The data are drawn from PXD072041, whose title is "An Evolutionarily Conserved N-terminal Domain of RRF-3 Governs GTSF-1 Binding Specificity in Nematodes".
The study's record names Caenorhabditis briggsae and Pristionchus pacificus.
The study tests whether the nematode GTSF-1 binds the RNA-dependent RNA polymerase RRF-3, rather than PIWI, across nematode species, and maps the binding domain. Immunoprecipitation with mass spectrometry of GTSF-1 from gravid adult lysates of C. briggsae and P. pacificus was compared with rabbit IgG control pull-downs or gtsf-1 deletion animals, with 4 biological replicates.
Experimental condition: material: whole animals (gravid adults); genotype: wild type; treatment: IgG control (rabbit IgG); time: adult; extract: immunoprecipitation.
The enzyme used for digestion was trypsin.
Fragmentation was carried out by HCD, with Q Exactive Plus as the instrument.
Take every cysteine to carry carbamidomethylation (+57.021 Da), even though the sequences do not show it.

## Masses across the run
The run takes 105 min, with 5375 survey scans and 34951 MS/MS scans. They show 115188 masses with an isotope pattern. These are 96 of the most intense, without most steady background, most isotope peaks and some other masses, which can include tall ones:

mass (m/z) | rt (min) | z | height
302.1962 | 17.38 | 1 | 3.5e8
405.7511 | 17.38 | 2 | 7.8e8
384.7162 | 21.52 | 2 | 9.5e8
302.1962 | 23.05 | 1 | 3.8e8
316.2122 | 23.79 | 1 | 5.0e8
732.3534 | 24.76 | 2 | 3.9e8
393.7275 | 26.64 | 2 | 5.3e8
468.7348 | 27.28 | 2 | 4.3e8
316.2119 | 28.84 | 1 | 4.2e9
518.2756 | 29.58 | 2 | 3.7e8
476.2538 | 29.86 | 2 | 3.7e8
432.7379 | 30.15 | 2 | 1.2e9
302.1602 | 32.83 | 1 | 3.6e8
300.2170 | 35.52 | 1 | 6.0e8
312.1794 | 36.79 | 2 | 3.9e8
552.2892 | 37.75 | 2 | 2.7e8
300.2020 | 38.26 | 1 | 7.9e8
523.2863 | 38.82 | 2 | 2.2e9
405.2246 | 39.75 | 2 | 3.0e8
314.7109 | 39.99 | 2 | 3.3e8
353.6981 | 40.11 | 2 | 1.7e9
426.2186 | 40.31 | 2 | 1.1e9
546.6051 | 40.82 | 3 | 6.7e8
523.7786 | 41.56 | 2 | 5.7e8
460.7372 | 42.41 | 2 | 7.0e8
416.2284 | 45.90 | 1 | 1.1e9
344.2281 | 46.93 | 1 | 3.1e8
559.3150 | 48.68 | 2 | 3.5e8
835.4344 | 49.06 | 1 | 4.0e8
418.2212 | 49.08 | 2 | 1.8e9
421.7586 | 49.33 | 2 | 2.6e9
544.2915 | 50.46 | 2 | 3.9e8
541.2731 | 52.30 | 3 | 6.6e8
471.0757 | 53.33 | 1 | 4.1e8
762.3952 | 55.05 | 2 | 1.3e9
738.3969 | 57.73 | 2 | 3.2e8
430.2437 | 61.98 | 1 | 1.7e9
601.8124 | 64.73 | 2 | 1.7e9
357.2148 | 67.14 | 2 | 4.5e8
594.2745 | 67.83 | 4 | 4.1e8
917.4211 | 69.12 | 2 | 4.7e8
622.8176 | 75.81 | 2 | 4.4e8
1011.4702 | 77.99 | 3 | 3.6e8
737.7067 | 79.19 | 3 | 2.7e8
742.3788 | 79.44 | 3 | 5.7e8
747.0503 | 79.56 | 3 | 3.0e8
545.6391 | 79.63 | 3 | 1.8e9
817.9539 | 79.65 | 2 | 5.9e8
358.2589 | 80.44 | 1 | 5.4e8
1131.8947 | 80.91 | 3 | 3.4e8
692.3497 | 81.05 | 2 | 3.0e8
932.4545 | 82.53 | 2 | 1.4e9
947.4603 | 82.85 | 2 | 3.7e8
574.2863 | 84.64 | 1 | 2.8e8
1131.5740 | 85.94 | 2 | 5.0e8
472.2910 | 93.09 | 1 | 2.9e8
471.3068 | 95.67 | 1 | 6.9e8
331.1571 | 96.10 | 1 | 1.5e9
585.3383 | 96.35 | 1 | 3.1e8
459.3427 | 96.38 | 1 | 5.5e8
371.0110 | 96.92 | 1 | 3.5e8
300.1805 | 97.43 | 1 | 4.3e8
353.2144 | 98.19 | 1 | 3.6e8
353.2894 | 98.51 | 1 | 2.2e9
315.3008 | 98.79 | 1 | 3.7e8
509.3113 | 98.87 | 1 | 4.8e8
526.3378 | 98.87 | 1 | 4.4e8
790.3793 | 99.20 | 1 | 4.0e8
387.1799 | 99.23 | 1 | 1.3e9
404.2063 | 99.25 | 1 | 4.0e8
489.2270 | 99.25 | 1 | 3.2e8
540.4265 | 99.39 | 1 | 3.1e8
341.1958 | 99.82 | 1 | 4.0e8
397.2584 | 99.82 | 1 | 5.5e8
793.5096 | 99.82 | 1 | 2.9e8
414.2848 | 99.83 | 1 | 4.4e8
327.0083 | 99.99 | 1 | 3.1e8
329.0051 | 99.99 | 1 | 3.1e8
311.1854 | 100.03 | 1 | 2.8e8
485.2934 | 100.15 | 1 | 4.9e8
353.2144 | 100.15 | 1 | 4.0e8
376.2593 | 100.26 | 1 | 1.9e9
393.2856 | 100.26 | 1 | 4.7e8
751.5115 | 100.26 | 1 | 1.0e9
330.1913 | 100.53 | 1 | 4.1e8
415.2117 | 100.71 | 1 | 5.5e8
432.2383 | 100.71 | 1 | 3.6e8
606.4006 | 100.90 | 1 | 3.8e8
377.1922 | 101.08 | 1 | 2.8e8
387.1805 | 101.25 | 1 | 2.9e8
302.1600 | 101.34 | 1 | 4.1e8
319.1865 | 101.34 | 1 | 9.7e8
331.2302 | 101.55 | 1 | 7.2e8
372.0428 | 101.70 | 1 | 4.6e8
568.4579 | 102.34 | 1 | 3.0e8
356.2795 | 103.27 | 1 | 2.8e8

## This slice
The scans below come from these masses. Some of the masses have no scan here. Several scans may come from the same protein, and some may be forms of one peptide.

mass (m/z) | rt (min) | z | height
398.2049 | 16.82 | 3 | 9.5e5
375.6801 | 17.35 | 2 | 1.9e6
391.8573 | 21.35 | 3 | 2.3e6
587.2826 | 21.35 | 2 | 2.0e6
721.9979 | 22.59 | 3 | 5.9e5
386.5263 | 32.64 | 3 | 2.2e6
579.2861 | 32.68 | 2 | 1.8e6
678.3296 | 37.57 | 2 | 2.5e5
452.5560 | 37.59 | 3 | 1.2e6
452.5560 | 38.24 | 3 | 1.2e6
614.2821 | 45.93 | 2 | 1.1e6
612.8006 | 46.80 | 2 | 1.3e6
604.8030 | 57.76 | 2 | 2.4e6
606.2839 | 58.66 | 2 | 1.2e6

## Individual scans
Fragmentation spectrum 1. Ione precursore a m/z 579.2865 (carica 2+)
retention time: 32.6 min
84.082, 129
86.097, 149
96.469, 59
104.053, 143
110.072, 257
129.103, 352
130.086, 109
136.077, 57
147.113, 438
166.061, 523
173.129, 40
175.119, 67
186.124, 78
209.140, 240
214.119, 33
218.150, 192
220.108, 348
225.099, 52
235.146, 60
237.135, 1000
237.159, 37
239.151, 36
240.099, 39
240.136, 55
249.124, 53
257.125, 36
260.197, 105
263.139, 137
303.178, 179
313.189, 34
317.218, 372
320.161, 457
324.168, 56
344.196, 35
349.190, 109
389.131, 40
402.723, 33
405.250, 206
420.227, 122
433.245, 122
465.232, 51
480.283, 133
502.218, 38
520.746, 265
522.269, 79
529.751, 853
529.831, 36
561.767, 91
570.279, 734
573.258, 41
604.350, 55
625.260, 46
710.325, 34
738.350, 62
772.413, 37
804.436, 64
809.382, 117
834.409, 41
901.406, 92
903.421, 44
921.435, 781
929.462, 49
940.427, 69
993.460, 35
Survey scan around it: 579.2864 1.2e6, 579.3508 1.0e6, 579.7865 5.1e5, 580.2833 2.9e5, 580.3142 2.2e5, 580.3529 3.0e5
Putative IDs:
* VHSDDAIAMAK: 0.99
From: Cysteine synthase (WBGene00098733, A0A2A6B6X3, Pristionchus pacificus)
Matched peaks: 147.113: y(1), 218.150: y(2), 349.190: y(3), 420.227: y(4), 604.350: y(6), 834.409: y(8), 921.435: y(9), 529.751: y(10) 2+, 237.135: b(2), 324.168: b(3), 625.260: b(6), 738.350: b(7), 809.382: b(8), 940.427: b(9), 129.103: y(1)-H2O, 130.086: y(1)-NH3, 903.421: y(9)-H2O, 520.746: y(10)-H2O 2+, 993.460: b(10)-H2O, 209.140: a(2), 570.279: precursor-H2O 2+, 225.099: internal-HS, 389.131: internal-SDDA, 84.082: imm. K-NH3, 86.097: imm. L/I, 104.053: imm. M, 110.072: imm. H

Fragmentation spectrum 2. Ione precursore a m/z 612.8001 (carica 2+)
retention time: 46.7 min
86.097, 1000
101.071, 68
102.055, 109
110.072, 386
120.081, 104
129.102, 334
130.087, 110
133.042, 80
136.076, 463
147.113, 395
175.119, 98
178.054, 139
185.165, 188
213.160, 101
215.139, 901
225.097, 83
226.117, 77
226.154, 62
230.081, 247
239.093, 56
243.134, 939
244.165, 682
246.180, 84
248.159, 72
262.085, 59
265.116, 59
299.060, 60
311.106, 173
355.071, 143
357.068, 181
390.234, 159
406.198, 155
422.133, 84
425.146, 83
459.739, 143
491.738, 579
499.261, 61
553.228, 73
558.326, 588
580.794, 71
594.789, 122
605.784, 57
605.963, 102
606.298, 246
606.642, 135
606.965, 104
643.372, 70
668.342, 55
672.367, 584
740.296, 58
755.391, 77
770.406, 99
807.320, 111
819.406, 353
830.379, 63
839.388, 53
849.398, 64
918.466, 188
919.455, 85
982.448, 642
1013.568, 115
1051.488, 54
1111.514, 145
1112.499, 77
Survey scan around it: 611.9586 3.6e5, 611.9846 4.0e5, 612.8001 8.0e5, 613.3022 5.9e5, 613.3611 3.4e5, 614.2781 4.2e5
Putative IDs:
* LEYM(ox)NPAGSVK: 0.99
From: Cysteine synthase (WBGene00098733, A0A2A6B6X3, Pristionchus pacificus)
Matched peaks: 147.113: y(1), 246.180: y(2), 390.234: y(4), 558.326: y(6), 672.367: y(7), 819.406: y(8), 491.738: y(9) 2+, 1111.514: y(10), 243.134: b(2), 406.198: b(3), 553.228: b(4), 129.102: y(1)-H2O, 130.087: y(1)-NH3, 918.466: y(9)-CH4SO, 459.739: y(9)-CH4SO 2+, 215.139: a(2), 226.117: internal-PAG, 262.085: internal-M(ox)N, 311.106: internal-YM(ox), 425.146: internal-YM(ox)N, 86.097: imm. L/I, 102.055: imm. E, 136.076: imm. Y

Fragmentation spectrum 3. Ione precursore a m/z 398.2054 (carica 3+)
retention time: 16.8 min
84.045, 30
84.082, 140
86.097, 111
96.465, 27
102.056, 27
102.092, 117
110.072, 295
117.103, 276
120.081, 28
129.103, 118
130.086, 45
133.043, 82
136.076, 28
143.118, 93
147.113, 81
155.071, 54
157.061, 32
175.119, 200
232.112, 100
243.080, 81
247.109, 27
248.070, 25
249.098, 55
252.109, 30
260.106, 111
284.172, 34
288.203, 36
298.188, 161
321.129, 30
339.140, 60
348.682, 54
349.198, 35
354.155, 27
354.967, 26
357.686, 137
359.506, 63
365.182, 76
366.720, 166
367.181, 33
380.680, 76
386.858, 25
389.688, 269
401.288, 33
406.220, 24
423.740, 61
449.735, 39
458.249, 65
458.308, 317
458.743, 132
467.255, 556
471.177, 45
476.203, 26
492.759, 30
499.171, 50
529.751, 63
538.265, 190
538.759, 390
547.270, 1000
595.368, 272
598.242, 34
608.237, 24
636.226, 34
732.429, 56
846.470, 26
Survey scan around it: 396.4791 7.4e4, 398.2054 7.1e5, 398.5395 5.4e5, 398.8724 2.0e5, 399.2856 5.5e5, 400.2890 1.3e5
Putative IDs:
* VCSNHHGLIR: 0.99
From: Small ribosomal subunit protein uS14 (WBGene00090229, A0A2A6BR55, Pristionchus pacificus)
Matched peaks: 175.119: y(1), 288.203: y(2), 401.288: y(3), 458.308: y(4), 595.368: y(5), 298.188: y(5) 2+, 732.429: y(6), 366.720: y(6) 2+, 846.470: y(7), 423.740: y(7) 2+, 467.255: y(8) 2+, 547.270: y(9) 2+, 365.182: y(9) 3+, 260.106: b(2), 598.242: b(5), 458.249: y(8)-H2O 2+, 458.743: y(8)-NH3 2+, 538.265: y(9)-H2O 2+, 538.759: y(9)-NH3 2+, 232.112: a(2), 248.070: internal-CS, 252.109: internal-NH, 321.129: internal-SNH-H2O, 339.140: internal-SNH, 476.203: internal-SNHH, 499.171: internal-CSNH, 86.097: imm. L/I, 110.072: imm. H, 133.043: imm. C(cam)

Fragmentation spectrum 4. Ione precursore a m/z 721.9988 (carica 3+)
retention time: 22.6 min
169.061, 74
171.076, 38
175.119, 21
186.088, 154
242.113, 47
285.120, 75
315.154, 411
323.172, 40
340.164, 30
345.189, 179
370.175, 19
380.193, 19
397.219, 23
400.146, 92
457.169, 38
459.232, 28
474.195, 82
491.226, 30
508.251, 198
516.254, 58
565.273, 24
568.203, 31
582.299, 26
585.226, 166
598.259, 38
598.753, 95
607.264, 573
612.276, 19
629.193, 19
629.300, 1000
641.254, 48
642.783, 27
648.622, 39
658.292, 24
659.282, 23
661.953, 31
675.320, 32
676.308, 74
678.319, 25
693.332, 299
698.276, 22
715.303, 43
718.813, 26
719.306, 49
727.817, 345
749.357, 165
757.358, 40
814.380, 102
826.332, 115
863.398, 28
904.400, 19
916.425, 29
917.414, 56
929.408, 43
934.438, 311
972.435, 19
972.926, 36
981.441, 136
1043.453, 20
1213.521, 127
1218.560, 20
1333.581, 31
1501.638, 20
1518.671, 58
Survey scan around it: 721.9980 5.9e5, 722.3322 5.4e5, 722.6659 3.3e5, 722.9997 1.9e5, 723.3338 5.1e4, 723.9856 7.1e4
Putative IDs: no confident match

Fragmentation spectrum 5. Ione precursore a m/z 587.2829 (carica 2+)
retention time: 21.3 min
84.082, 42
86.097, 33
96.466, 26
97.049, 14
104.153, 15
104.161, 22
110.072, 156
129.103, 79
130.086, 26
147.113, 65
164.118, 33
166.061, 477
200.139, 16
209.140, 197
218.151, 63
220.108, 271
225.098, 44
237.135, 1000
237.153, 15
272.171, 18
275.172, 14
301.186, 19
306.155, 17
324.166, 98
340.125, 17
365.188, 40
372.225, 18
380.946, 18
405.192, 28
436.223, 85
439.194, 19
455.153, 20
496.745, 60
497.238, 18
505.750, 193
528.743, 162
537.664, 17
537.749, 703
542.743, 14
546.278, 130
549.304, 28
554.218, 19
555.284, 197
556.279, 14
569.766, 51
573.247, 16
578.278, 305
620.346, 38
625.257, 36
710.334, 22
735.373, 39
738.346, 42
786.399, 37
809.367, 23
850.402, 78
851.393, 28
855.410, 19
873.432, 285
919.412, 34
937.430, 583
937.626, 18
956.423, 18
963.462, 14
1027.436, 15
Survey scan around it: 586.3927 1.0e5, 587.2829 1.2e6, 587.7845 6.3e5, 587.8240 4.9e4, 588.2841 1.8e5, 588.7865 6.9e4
Compared with scan 1, the neutral mass is about 15.99 Da heavier. The peaks in common include scan 1's b(2), b(3), b(6), b(7), b(8), y(1) and y(2). Shifted by that mass: that scan's b(9) to 956.423, y(3) to 365.188, y(4) to 436.223, y(6) to 620.346, y(8) to 850.402.
Putative IDs:
* VHSDDAIAM(ox)AK: 0.99
From: Cysteine synthase (WBGene00098733, A0A2A6B6X3, Pristionchus pacificus)
Matched peaks: 147.113: y(1), 218.151: y(2), 365.188: y(3), 436.223: y(4), 549.304: y(5), 620.346: y(6), 735.373: y(7), 850.402: y(8), 937.430: y(9), 537.749: y(10) 2+, 237.135: b(2), 324.166: b(3), 439.194: b(4), 554.218: b(5), 625.257: b(6), 738.346: b(7), 809.367: b(8), 405.192: b(8) 2+, 956.423: b(9), 1027.436: b(10), 129.103: y(1)-H2O, 130.086: y(1)-NH3, 200.139: y(2)-H2O, 301.186: y(3)-CH4SO, 372.225: y(4)-CH4SO, 786.399: y(8)-CH4SO, 873.432: y(9)-CH4SO, 919.412: y(9)-H2O, 505.750: y(10)-CH4SO 2+, 528.743: y(10)-H2O 2+, 306.155: b(3)-H2O, 209.140: a(2), 555.284: precursor-CH4SO 2+, 578.278: precursor-H2O 2+, 225.098: internal-HS, 340.125: internal-HSD, 455.153: internal-HSDD, 84.082: imm. K-NH3, 86.097: imm. L/I, 110.072: imm. H

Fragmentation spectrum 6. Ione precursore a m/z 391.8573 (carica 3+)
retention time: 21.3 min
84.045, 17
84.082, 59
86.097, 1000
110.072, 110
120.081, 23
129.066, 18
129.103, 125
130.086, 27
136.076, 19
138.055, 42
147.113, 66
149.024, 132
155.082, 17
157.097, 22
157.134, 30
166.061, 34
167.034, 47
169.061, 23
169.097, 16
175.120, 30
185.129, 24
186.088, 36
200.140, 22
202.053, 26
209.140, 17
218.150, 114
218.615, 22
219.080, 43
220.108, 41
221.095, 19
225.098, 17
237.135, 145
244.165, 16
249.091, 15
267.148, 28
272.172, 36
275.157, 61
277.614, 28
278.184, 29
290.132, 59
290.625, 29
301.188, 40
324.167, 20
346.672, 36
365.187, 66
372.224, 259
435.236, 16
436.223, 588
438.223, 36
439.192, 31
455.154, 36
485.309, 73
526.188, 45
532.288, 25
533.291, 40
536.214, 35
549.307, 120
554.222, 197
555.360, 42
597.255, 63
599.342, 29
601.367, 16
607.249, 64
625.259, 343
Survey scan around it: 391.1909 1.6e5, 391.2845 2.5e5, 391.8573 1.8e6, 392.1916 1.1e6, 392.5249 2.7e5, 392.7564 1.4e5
The same neutral mass as scan 5, in a different charge state and at about the same time. Shared peaks include scan 5's b(4), b(5), b(6), y(1), y(2), y(3), y(4) and y(5).
Putative IDs:
* VHSDDAIAM(ox)AK: 0.99
From: Cysteine synthase (WBGene00098733, A0A2A6B6X3, Pristionchus pacificus)
Matched peaks: 147.113: y(1), 218.150: y(2), 365.187: y(3), 436.223: y(4), 218.615: y(4) 2+, 549.307: y(5), 275.157: y(5) 2+, 237.135: b(2), 324.167: b(3), 439.192: b(4), 554.222: b(5), 277.614: b(5) 2+, 625.259: b(6), 129.103: y(1)-H2O, 130.086: y(1)-NH3, 200.140: y(2)-H2O, 301.188: y(3)-CH4SO, 372.224: y(4)-CH4SO, 485.309: y(5)-CH4SO, 536.214: b(5)-H2O, 607.249: b(6)-H2O, 209.140: a(2), 157.134: internal-AI-CO, 185.129: internal-AI, 219.080: internal-AM(ox), 225.098: internal-HS, 455.154: internal-HSDD, 84.082: imm. K-NH3, 86.097: imm. L/I, 110.072: imm. H

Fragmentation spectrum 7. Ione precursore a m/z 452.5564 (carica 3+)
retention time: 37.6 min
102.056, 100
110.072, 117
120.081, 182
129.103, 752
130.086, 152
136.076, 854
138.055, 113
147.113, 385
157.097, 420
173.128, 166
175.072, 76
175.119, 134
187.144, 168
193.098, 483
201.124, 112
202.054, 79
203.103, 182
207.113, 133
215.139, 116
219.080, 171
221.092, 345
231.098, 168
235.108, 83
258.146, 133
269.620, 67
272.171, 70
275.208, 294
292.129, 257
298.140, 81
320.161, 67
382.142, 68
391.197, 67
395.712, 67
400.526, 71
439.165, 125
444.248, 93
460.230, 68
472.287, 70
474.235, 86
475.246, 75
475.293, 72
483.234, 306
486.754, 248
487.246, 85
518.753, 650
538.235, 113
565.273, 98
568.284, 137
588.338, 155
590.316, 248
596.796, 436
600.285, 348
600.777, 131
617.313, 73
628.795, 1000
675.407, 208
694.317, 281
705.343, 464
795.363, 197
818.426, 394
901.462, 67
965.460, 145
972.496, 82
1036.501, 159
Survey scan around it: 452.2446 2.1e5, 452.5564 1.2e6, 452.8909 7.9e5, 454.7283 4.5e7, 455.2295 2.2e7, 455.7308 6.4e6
Putative IDs:
* VGYAM(ox)IDDAEKK: 0.99
From: Cysteine synthase (WBGene00098733, A0A2A6B6X3, Pristionchus pacificus)
Matched peaks: 147.113: y(1), 275.208: y(2), 475.293: y(4), 590.316: y(5), 705.343: y(6), 818.426: y(7), 965.460: y(8), 483.234: y(8) 2+, 1036.501: y(9), 518.753: y(9) 2+, 600.285: y(10) 2+, 400.526: y(10) 3+, 628.795: y(11) 2+, 157.097: b(2), 320.161: b(3), 391.197: b(4), 538.235: b(5), 130.086: y(1)-NH3, 901.462: y(8)-CH4SO, 972.496: y(9)-CH4SO, 486.754: y(9)-CH4SO 2+, 568.284: y(10)-CH4SO 2+, 596.796: y(11)-CH4SO 2+, 474.235: b(5)-CH4SO, 129.103: a(2), 193.098: internal-GY-CO, 207.113: internal-YA-CO, 219.080: internal-AM(ox), 221.092: internal-GY, 235.108: internal-YA, 258.146: internal-EK, 292.129: internal-GYA, 382.142: internal-YAM(ox), 439.165: internal-GYAM(ox), 102.056: imm. E, 136.076: imm. Y

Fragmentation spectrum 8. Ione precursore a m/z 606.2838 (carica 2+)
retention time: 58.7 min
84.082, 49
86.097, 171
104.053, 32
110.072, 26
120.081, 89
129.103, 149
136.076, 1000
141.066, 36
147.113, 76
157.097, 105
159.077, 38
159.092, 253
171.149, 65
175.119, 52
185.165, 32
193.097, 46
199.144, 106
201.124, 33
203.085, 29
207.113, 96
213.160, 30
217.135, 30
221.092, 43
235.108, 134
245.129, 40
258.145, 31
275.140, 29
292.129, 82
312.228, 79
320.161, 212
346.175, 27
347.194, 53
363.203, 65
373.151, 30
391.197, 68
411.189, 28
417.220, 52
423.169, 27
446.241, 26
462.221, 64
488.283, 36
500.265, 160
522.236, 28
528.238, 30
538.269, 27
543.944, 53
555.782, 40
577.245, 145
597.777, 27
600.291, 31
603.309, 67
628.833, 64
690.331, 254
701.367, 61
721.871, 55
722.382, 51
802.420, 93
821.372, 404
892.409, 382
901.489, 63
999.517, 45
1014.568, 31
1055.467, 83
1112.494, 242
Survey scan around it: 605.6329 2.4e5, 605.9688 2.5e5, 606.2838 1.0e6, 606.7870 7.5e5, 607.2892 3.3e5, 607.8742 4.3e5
Against scan 7, this peptide measures about 144.09 Da lighter. Shared peaks include that scan's b(2), b(3), b(4) and y(1). Shifted by that mass, divided by the ion's charge: scan 7's y(8) to 821.372 (y(7) here), y(8) 2+ to 411.189 (y(7) 2+ here), y(9) to 892.409 (y(8) here), y(10) 2+ to 528.238 (y(9) 2+ here).
Putative IDs:
* VGYAMIDDAEK: 0.99
From: Cysteine synthase (WBGene00098733, A0A2A6B6X3, Pristionchus pacificus)
Matched peaks: 147.113: y(1), 347.194: y(3), 462.221: y(4), 577.245: y(5), 690.331: y(6), 821.372: y(7), 411.189: y(7) 2+, 892.409: y(8), 1055.467: y(9), 528.238: y(9) 2+, 1112.494: y(10), 157.097: b(2), 320.161: b(3), 391.197: b(4), 522.236: b(5), 258.145: y(2)-H2O, 129.103: a(2), 363.203: a(4), 597.777: precursor-NH3 2+, 193.097: internal-GY-CO, 203.085: internal-AM, 207.113: internal-YA-CO, 221.092: internal-GY, 235.108: internal-YA, 292.129: internal-GYA, 423.169: internal-GYAM, 84.082: imm. K-NH3, 86.097: imm. L/I, 104.053: imm. M, 136.076: imm. Y

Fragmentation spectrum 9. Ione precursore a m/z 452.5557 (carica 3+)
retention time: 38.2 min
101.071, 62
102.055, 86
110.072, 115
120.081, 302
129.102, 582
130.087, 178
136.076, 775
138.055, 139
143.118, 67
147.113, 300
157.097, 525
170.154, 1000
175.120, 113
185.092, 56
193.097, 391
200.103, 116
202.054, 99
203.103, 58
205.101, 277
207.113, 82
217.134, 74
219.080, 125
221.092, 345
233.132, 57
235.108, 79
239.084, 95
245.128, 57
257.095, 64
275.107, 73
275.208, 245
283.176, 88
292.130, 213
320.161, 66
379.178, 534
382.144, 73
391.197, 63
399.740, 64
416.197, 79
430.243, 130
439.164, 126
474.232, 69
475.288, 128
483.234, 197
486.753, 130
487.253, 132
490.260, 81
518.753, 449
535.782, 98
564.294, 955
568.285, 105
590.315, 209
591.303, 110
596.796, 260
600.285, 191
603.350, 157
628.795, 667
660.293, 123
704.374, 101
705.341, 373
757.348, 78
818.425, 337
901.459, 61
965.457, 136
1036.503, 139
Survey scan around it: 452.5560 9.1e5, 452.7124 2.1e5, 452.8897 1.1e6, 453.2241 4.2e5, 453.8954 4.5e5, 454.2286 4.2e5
The same precursor as scan 7. Shared peaks include scan 7's y(6), y(7), y(8), y(8) 2+, y(9), y(9) 2+, y(10) 2+ and y(11) 2+.
Putative IDs:
* VGYAM(ox)IDDAEKK: 0.99
From: Cysteine synthase (WBGene00098733, A0A2A6B6X3, Pristionchus pacificus)
Matched peaks: 147.113: y(1), 275.208: y(2), 475.288: y(4), 590.315: y(5), 705.341: y(6), 818.425: y(7), 965.457: y(8), 483.234: y(8) 2+, 1036.503: y(9), 518.753: y(9) 2+, 600.285: y(10) 2+, 628.795: y(11) 2+, 157.097: b(2), 320.161: b(3), 391.197: b(4), 130.087: y(1)-NH3, 901.459: y(8)-CH4SO, 474.232: y(8)-H2O 2+, 486.753: y(9)-CH4SO 2+, 568.285: y(10)-CH4SO 2+, 596.796: y(11)-CH4SO 2+, 129.102: a(2), 193.097: internal-GY-CO, 207.113: internal-YA-CO, 219.080: internal-AM(ox), 221.092: internal-GY, 235.108: internal-YA, 292.130: internal-GYA, 382.144: internal-YAM(ox), 439.164: internal-GYAM(ox), 102.055: imm. E, 136.076: imm. Y, 487.253: y(9)-CH4SO 2+ M+1

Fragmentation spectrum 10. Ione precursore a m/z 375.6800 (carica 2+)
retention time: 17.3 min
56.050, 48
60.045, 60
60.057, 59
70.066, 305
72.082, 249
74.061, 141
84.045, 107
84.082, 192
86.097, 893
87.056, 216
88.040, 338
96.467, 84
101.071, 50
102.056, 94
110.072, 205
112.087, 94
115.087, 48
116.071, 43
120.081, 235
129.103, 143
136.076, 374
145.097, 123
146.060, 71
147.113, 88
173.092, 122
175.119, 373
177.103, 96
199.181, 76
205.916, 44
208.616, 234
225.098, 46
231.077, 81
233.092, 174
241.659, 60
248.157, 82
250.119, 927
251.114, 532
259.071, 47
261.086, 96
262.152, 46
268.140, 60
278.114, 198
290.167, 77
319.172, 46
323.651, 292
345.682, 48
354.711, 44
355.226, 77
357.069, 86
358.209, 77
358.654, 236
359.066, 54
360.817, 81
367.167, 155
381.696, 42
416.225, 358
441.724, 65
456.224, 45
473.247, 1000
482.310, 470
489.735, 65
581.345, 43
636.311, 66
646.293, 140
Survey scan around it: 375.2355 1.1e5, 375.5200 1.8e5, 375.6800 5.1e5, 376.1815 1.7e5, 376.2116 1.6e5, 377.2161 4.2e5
Putative IDs:
* NYGPGSR: 0.99
From: Small ribosomal subunit protein uS14 (WBGene00090229, A0A2A6BR55, Pristionchus pacificus)
Matched peaks: 175.119: y(1), 262.152: y(2), 319.172: y(3), 416.225: y(4), 208.616: y(4) 2+, 473.247: y(5), 636.311: y(6), 278.114: b(2), 456.224: y(5)-NH3, 261.086: b(2)-NH3, 87.056: a(1), 250.119: a(2), 367.167: precursor-NH3 2+, 60.045: imm. S, 70.066: imm. P, 112.087: imm. R-NH3, 136.076: imm. Y

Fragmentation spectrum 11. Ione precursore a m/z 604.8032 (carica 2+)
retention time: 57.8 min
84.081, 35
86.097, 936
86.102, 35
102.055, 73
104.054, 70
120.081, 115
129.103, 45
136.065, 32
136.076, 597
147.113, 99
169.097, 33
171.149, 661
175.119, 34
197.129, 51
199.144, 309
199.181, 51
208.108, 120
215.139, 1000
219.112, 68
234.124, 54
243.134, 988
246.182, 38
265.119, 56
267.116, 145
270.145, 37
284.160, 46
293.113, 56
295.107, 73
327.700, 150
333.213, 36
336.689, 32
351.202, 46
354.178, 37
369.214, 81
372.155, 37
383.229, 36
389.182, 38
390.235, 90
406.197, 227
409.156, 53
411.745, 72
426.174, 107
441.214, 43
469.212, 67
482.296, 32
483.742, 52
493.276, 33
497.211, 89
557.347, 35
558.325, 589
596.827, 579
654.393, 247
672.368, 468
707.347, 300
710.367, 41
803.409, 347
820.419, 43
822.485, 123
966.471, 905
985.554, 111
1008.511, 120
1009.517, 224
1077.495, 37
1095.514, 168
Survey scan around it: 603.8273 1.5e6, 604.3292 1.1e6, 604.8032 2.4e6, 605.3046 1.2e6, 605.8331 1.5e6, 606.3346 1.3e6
Relative to scan 2, the neutral mass is about 15.99 Da lighter. Recurring here: scan 2's b(2), b(3), y(1), y(2), y(4), y(6) and y(7). Moved by the same mass, divided by the ion's charge: that scan's y(8) to 803.409, y(9) 2+ to 483.742, y(10) to 1095.514.
Putative IDs:
* LEYMNPAGSVK: 0.99
From: Cysteine synthase (WBGene00098733, A0A2A6B6X3, Pristionchus pacificus)
Matched peaks: 147.113: y(1), 246.182: y(2), 333.213: y(3), 390.235: y(4), 558.325: y(6), 672.368: y(7), 336.689: y(7) 2+, 803.409: y(8), 966.471: y(9), 483.742: y(9) 2+, 1095.514: y(10), 243.134: b(2), 406.197: b(3), 129.103: y(1)-H2O, 1077.495: y(10)-H2O, 215.139: a(2), 169.097: internal-PA, 265.119: internal-EY-CO, 293.113: internal-EY, 409.156: internal-YMN, 84.081: imm. K-NH3, 86.097: imm. L/I, 102.055: imm. E, 104.054: imm. M, 136.076: imm. Y

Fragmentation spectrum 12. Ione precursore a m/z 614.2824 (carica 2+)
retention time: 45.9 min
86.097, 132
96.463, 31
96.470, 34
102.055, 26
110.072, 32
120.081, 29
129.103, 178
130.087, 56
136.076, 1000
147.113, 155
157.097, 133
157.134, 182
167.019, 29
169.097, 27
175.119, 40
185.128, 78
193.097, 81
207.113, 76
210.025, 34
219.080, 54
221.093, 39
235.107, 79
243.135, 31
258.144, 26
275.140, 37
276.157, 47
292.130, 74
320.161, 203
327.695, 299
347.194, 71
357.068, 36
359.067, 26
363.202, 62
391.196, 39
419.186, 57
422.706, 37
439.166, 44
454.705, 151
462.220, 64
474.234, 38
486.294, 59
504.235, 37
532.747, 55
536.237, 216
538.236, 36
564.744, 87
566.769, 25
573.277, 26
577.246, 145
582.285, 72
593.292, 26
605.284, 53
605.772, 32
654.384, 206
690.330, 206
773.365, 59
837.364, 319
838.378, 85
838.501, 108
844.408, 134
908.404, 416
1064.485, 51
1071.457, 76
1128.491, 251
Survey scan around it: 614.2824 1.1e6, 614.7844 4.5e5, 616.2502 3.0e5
Relative to scan 8, this peptide measures about 16.00 Da heavier. Recurring here: that scan's b(2), b(3), b(4), y(1), y(3), y(4), y(5) and y(6). Moved by the same mass, divided by the ion's charge: scan 8's b(5) to 538.236, y(7) to 837.364, y(7) 2+ to 419.186, y(8) to 908.404, y(9) to 1071.457.
Putative IDs:
* VGYAM(ox)IDDAEK: 0.99
From: Cysteine synthase (WBGene00098733, A0A2A6B6X3, Pristionchus pacificus)
Matched peaks: 147.113: y(1), 276.157: y(2), 347.194: y(3), 462.220: y(4), 577.246: y(5), 690.330: y(6), 837.364: y(7), 419.186: y(7) 2+, 908.404: y(8), 454.705: y(8) 2+, 1071.457: y(9), 536.237: y(9) 2+, 1128.491: y(10), 564.744: y(10) 2+, 157.097: b(2), 320.161: b(3), 391.196: b(4), 538.236: b(5), 130.087: y(1)-NH3, 258.144: y(2)-H2O, 773.365: y(7)-CH4SO, 844.408: y(8)-CH4SO, 422.706: y(8)-CH4SO 2+, 504.235: y(9)-CH4SO 2+, 1064.485: y(10)-CH4SO, 532.747: y(10)-CH4SO 2+, 474.234: b(5)-CH4SO, 129.103: a(2), 363.202: a(4), 582.285: precursor-CH4SO 2+, 605.772: precursor-NH3 2+, 193.097: internal-GY-CO, 207.113: internal-YA-CO, 219.080: internal-AM(ox), 221.093: internal-GY, 235.107: internal-YA, 292.130: internal-GYA, 439.166: internal-GYAM(ox), 86.097: imm. L/I, 102.055: imm. E, 136.076: imm. Y

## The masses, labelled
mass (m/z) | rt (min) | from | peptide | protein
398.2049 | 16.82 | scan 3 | VCSNHHGLIR | Small ribosomal subunit protein uS14 (A0A2A6BR55)
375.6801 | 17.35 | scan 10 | NYGPGSR | Small ribosomal subunit protein uS14 (A0A2A6BR55)
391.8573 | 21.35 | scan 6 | VHSDDAIAM(ox)AK | Cysteine synthase (A0A2A6B6X3)
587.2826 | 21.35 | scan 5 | VHSDDAIAM(ox)AK | Cysteine synthase (A0A2A6B6X3)
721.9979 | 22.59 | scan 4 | unlabelled | -
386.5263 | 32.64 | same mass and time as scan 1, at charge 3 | VHSDDAIAMAK | Cysteine synthase (A0A2A6B6X3)
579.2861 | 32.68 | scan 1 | VHSDDAIAMAK | Cysteine synthase (A0A2A6B6X3)
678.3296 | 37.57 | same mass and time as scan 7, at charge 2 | VGYAM(ox)IDDAEKK | Cysteine synthase (A0A2A6B6X3)
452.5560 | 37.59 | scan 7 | VGYAM(ox)IDDAEKK | Cysteine synthase (A0A2A6B6X3)
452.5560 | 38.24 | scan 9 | VGYAM(ox)IDDAEKK | Cysteine synthase (A0A2A6B6X3)
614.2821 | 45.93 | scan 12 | VGYAM(ox)IDDAEK | Cysteine synthase (A0A2A6B6X3)
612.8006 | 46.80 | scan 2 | LEYM(ox)NPAGSVK | Cysteine synthase (A0A2A6B6X3)
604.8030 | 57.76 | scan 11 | LEYMNPAGSVK | Cysteine synthase (A0A2A6B6X3)
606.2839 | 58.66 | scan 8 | VGYAMIDDAEK | Cysteine synthase (A0A2A6B6X3)

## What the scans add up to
- Scans 1, 2, 5, 6, 7, 8, 9, 11 and 12: 4 peptides of Cysteine synthase (WBGene00098733, A0A2A6B6X3, Pristionchus pacificus). These scans cover residues 93-103, 427-437 and 440-451 of its 728 residues.
- Scans 3 and 10: 2 peptides of Small ribosomal subunit protein uS14 (WBGene00090229, A0A2A6BR55, Pristionchus pacificus). These scans cover residues 13-19 and 23-32 of its 811 residues.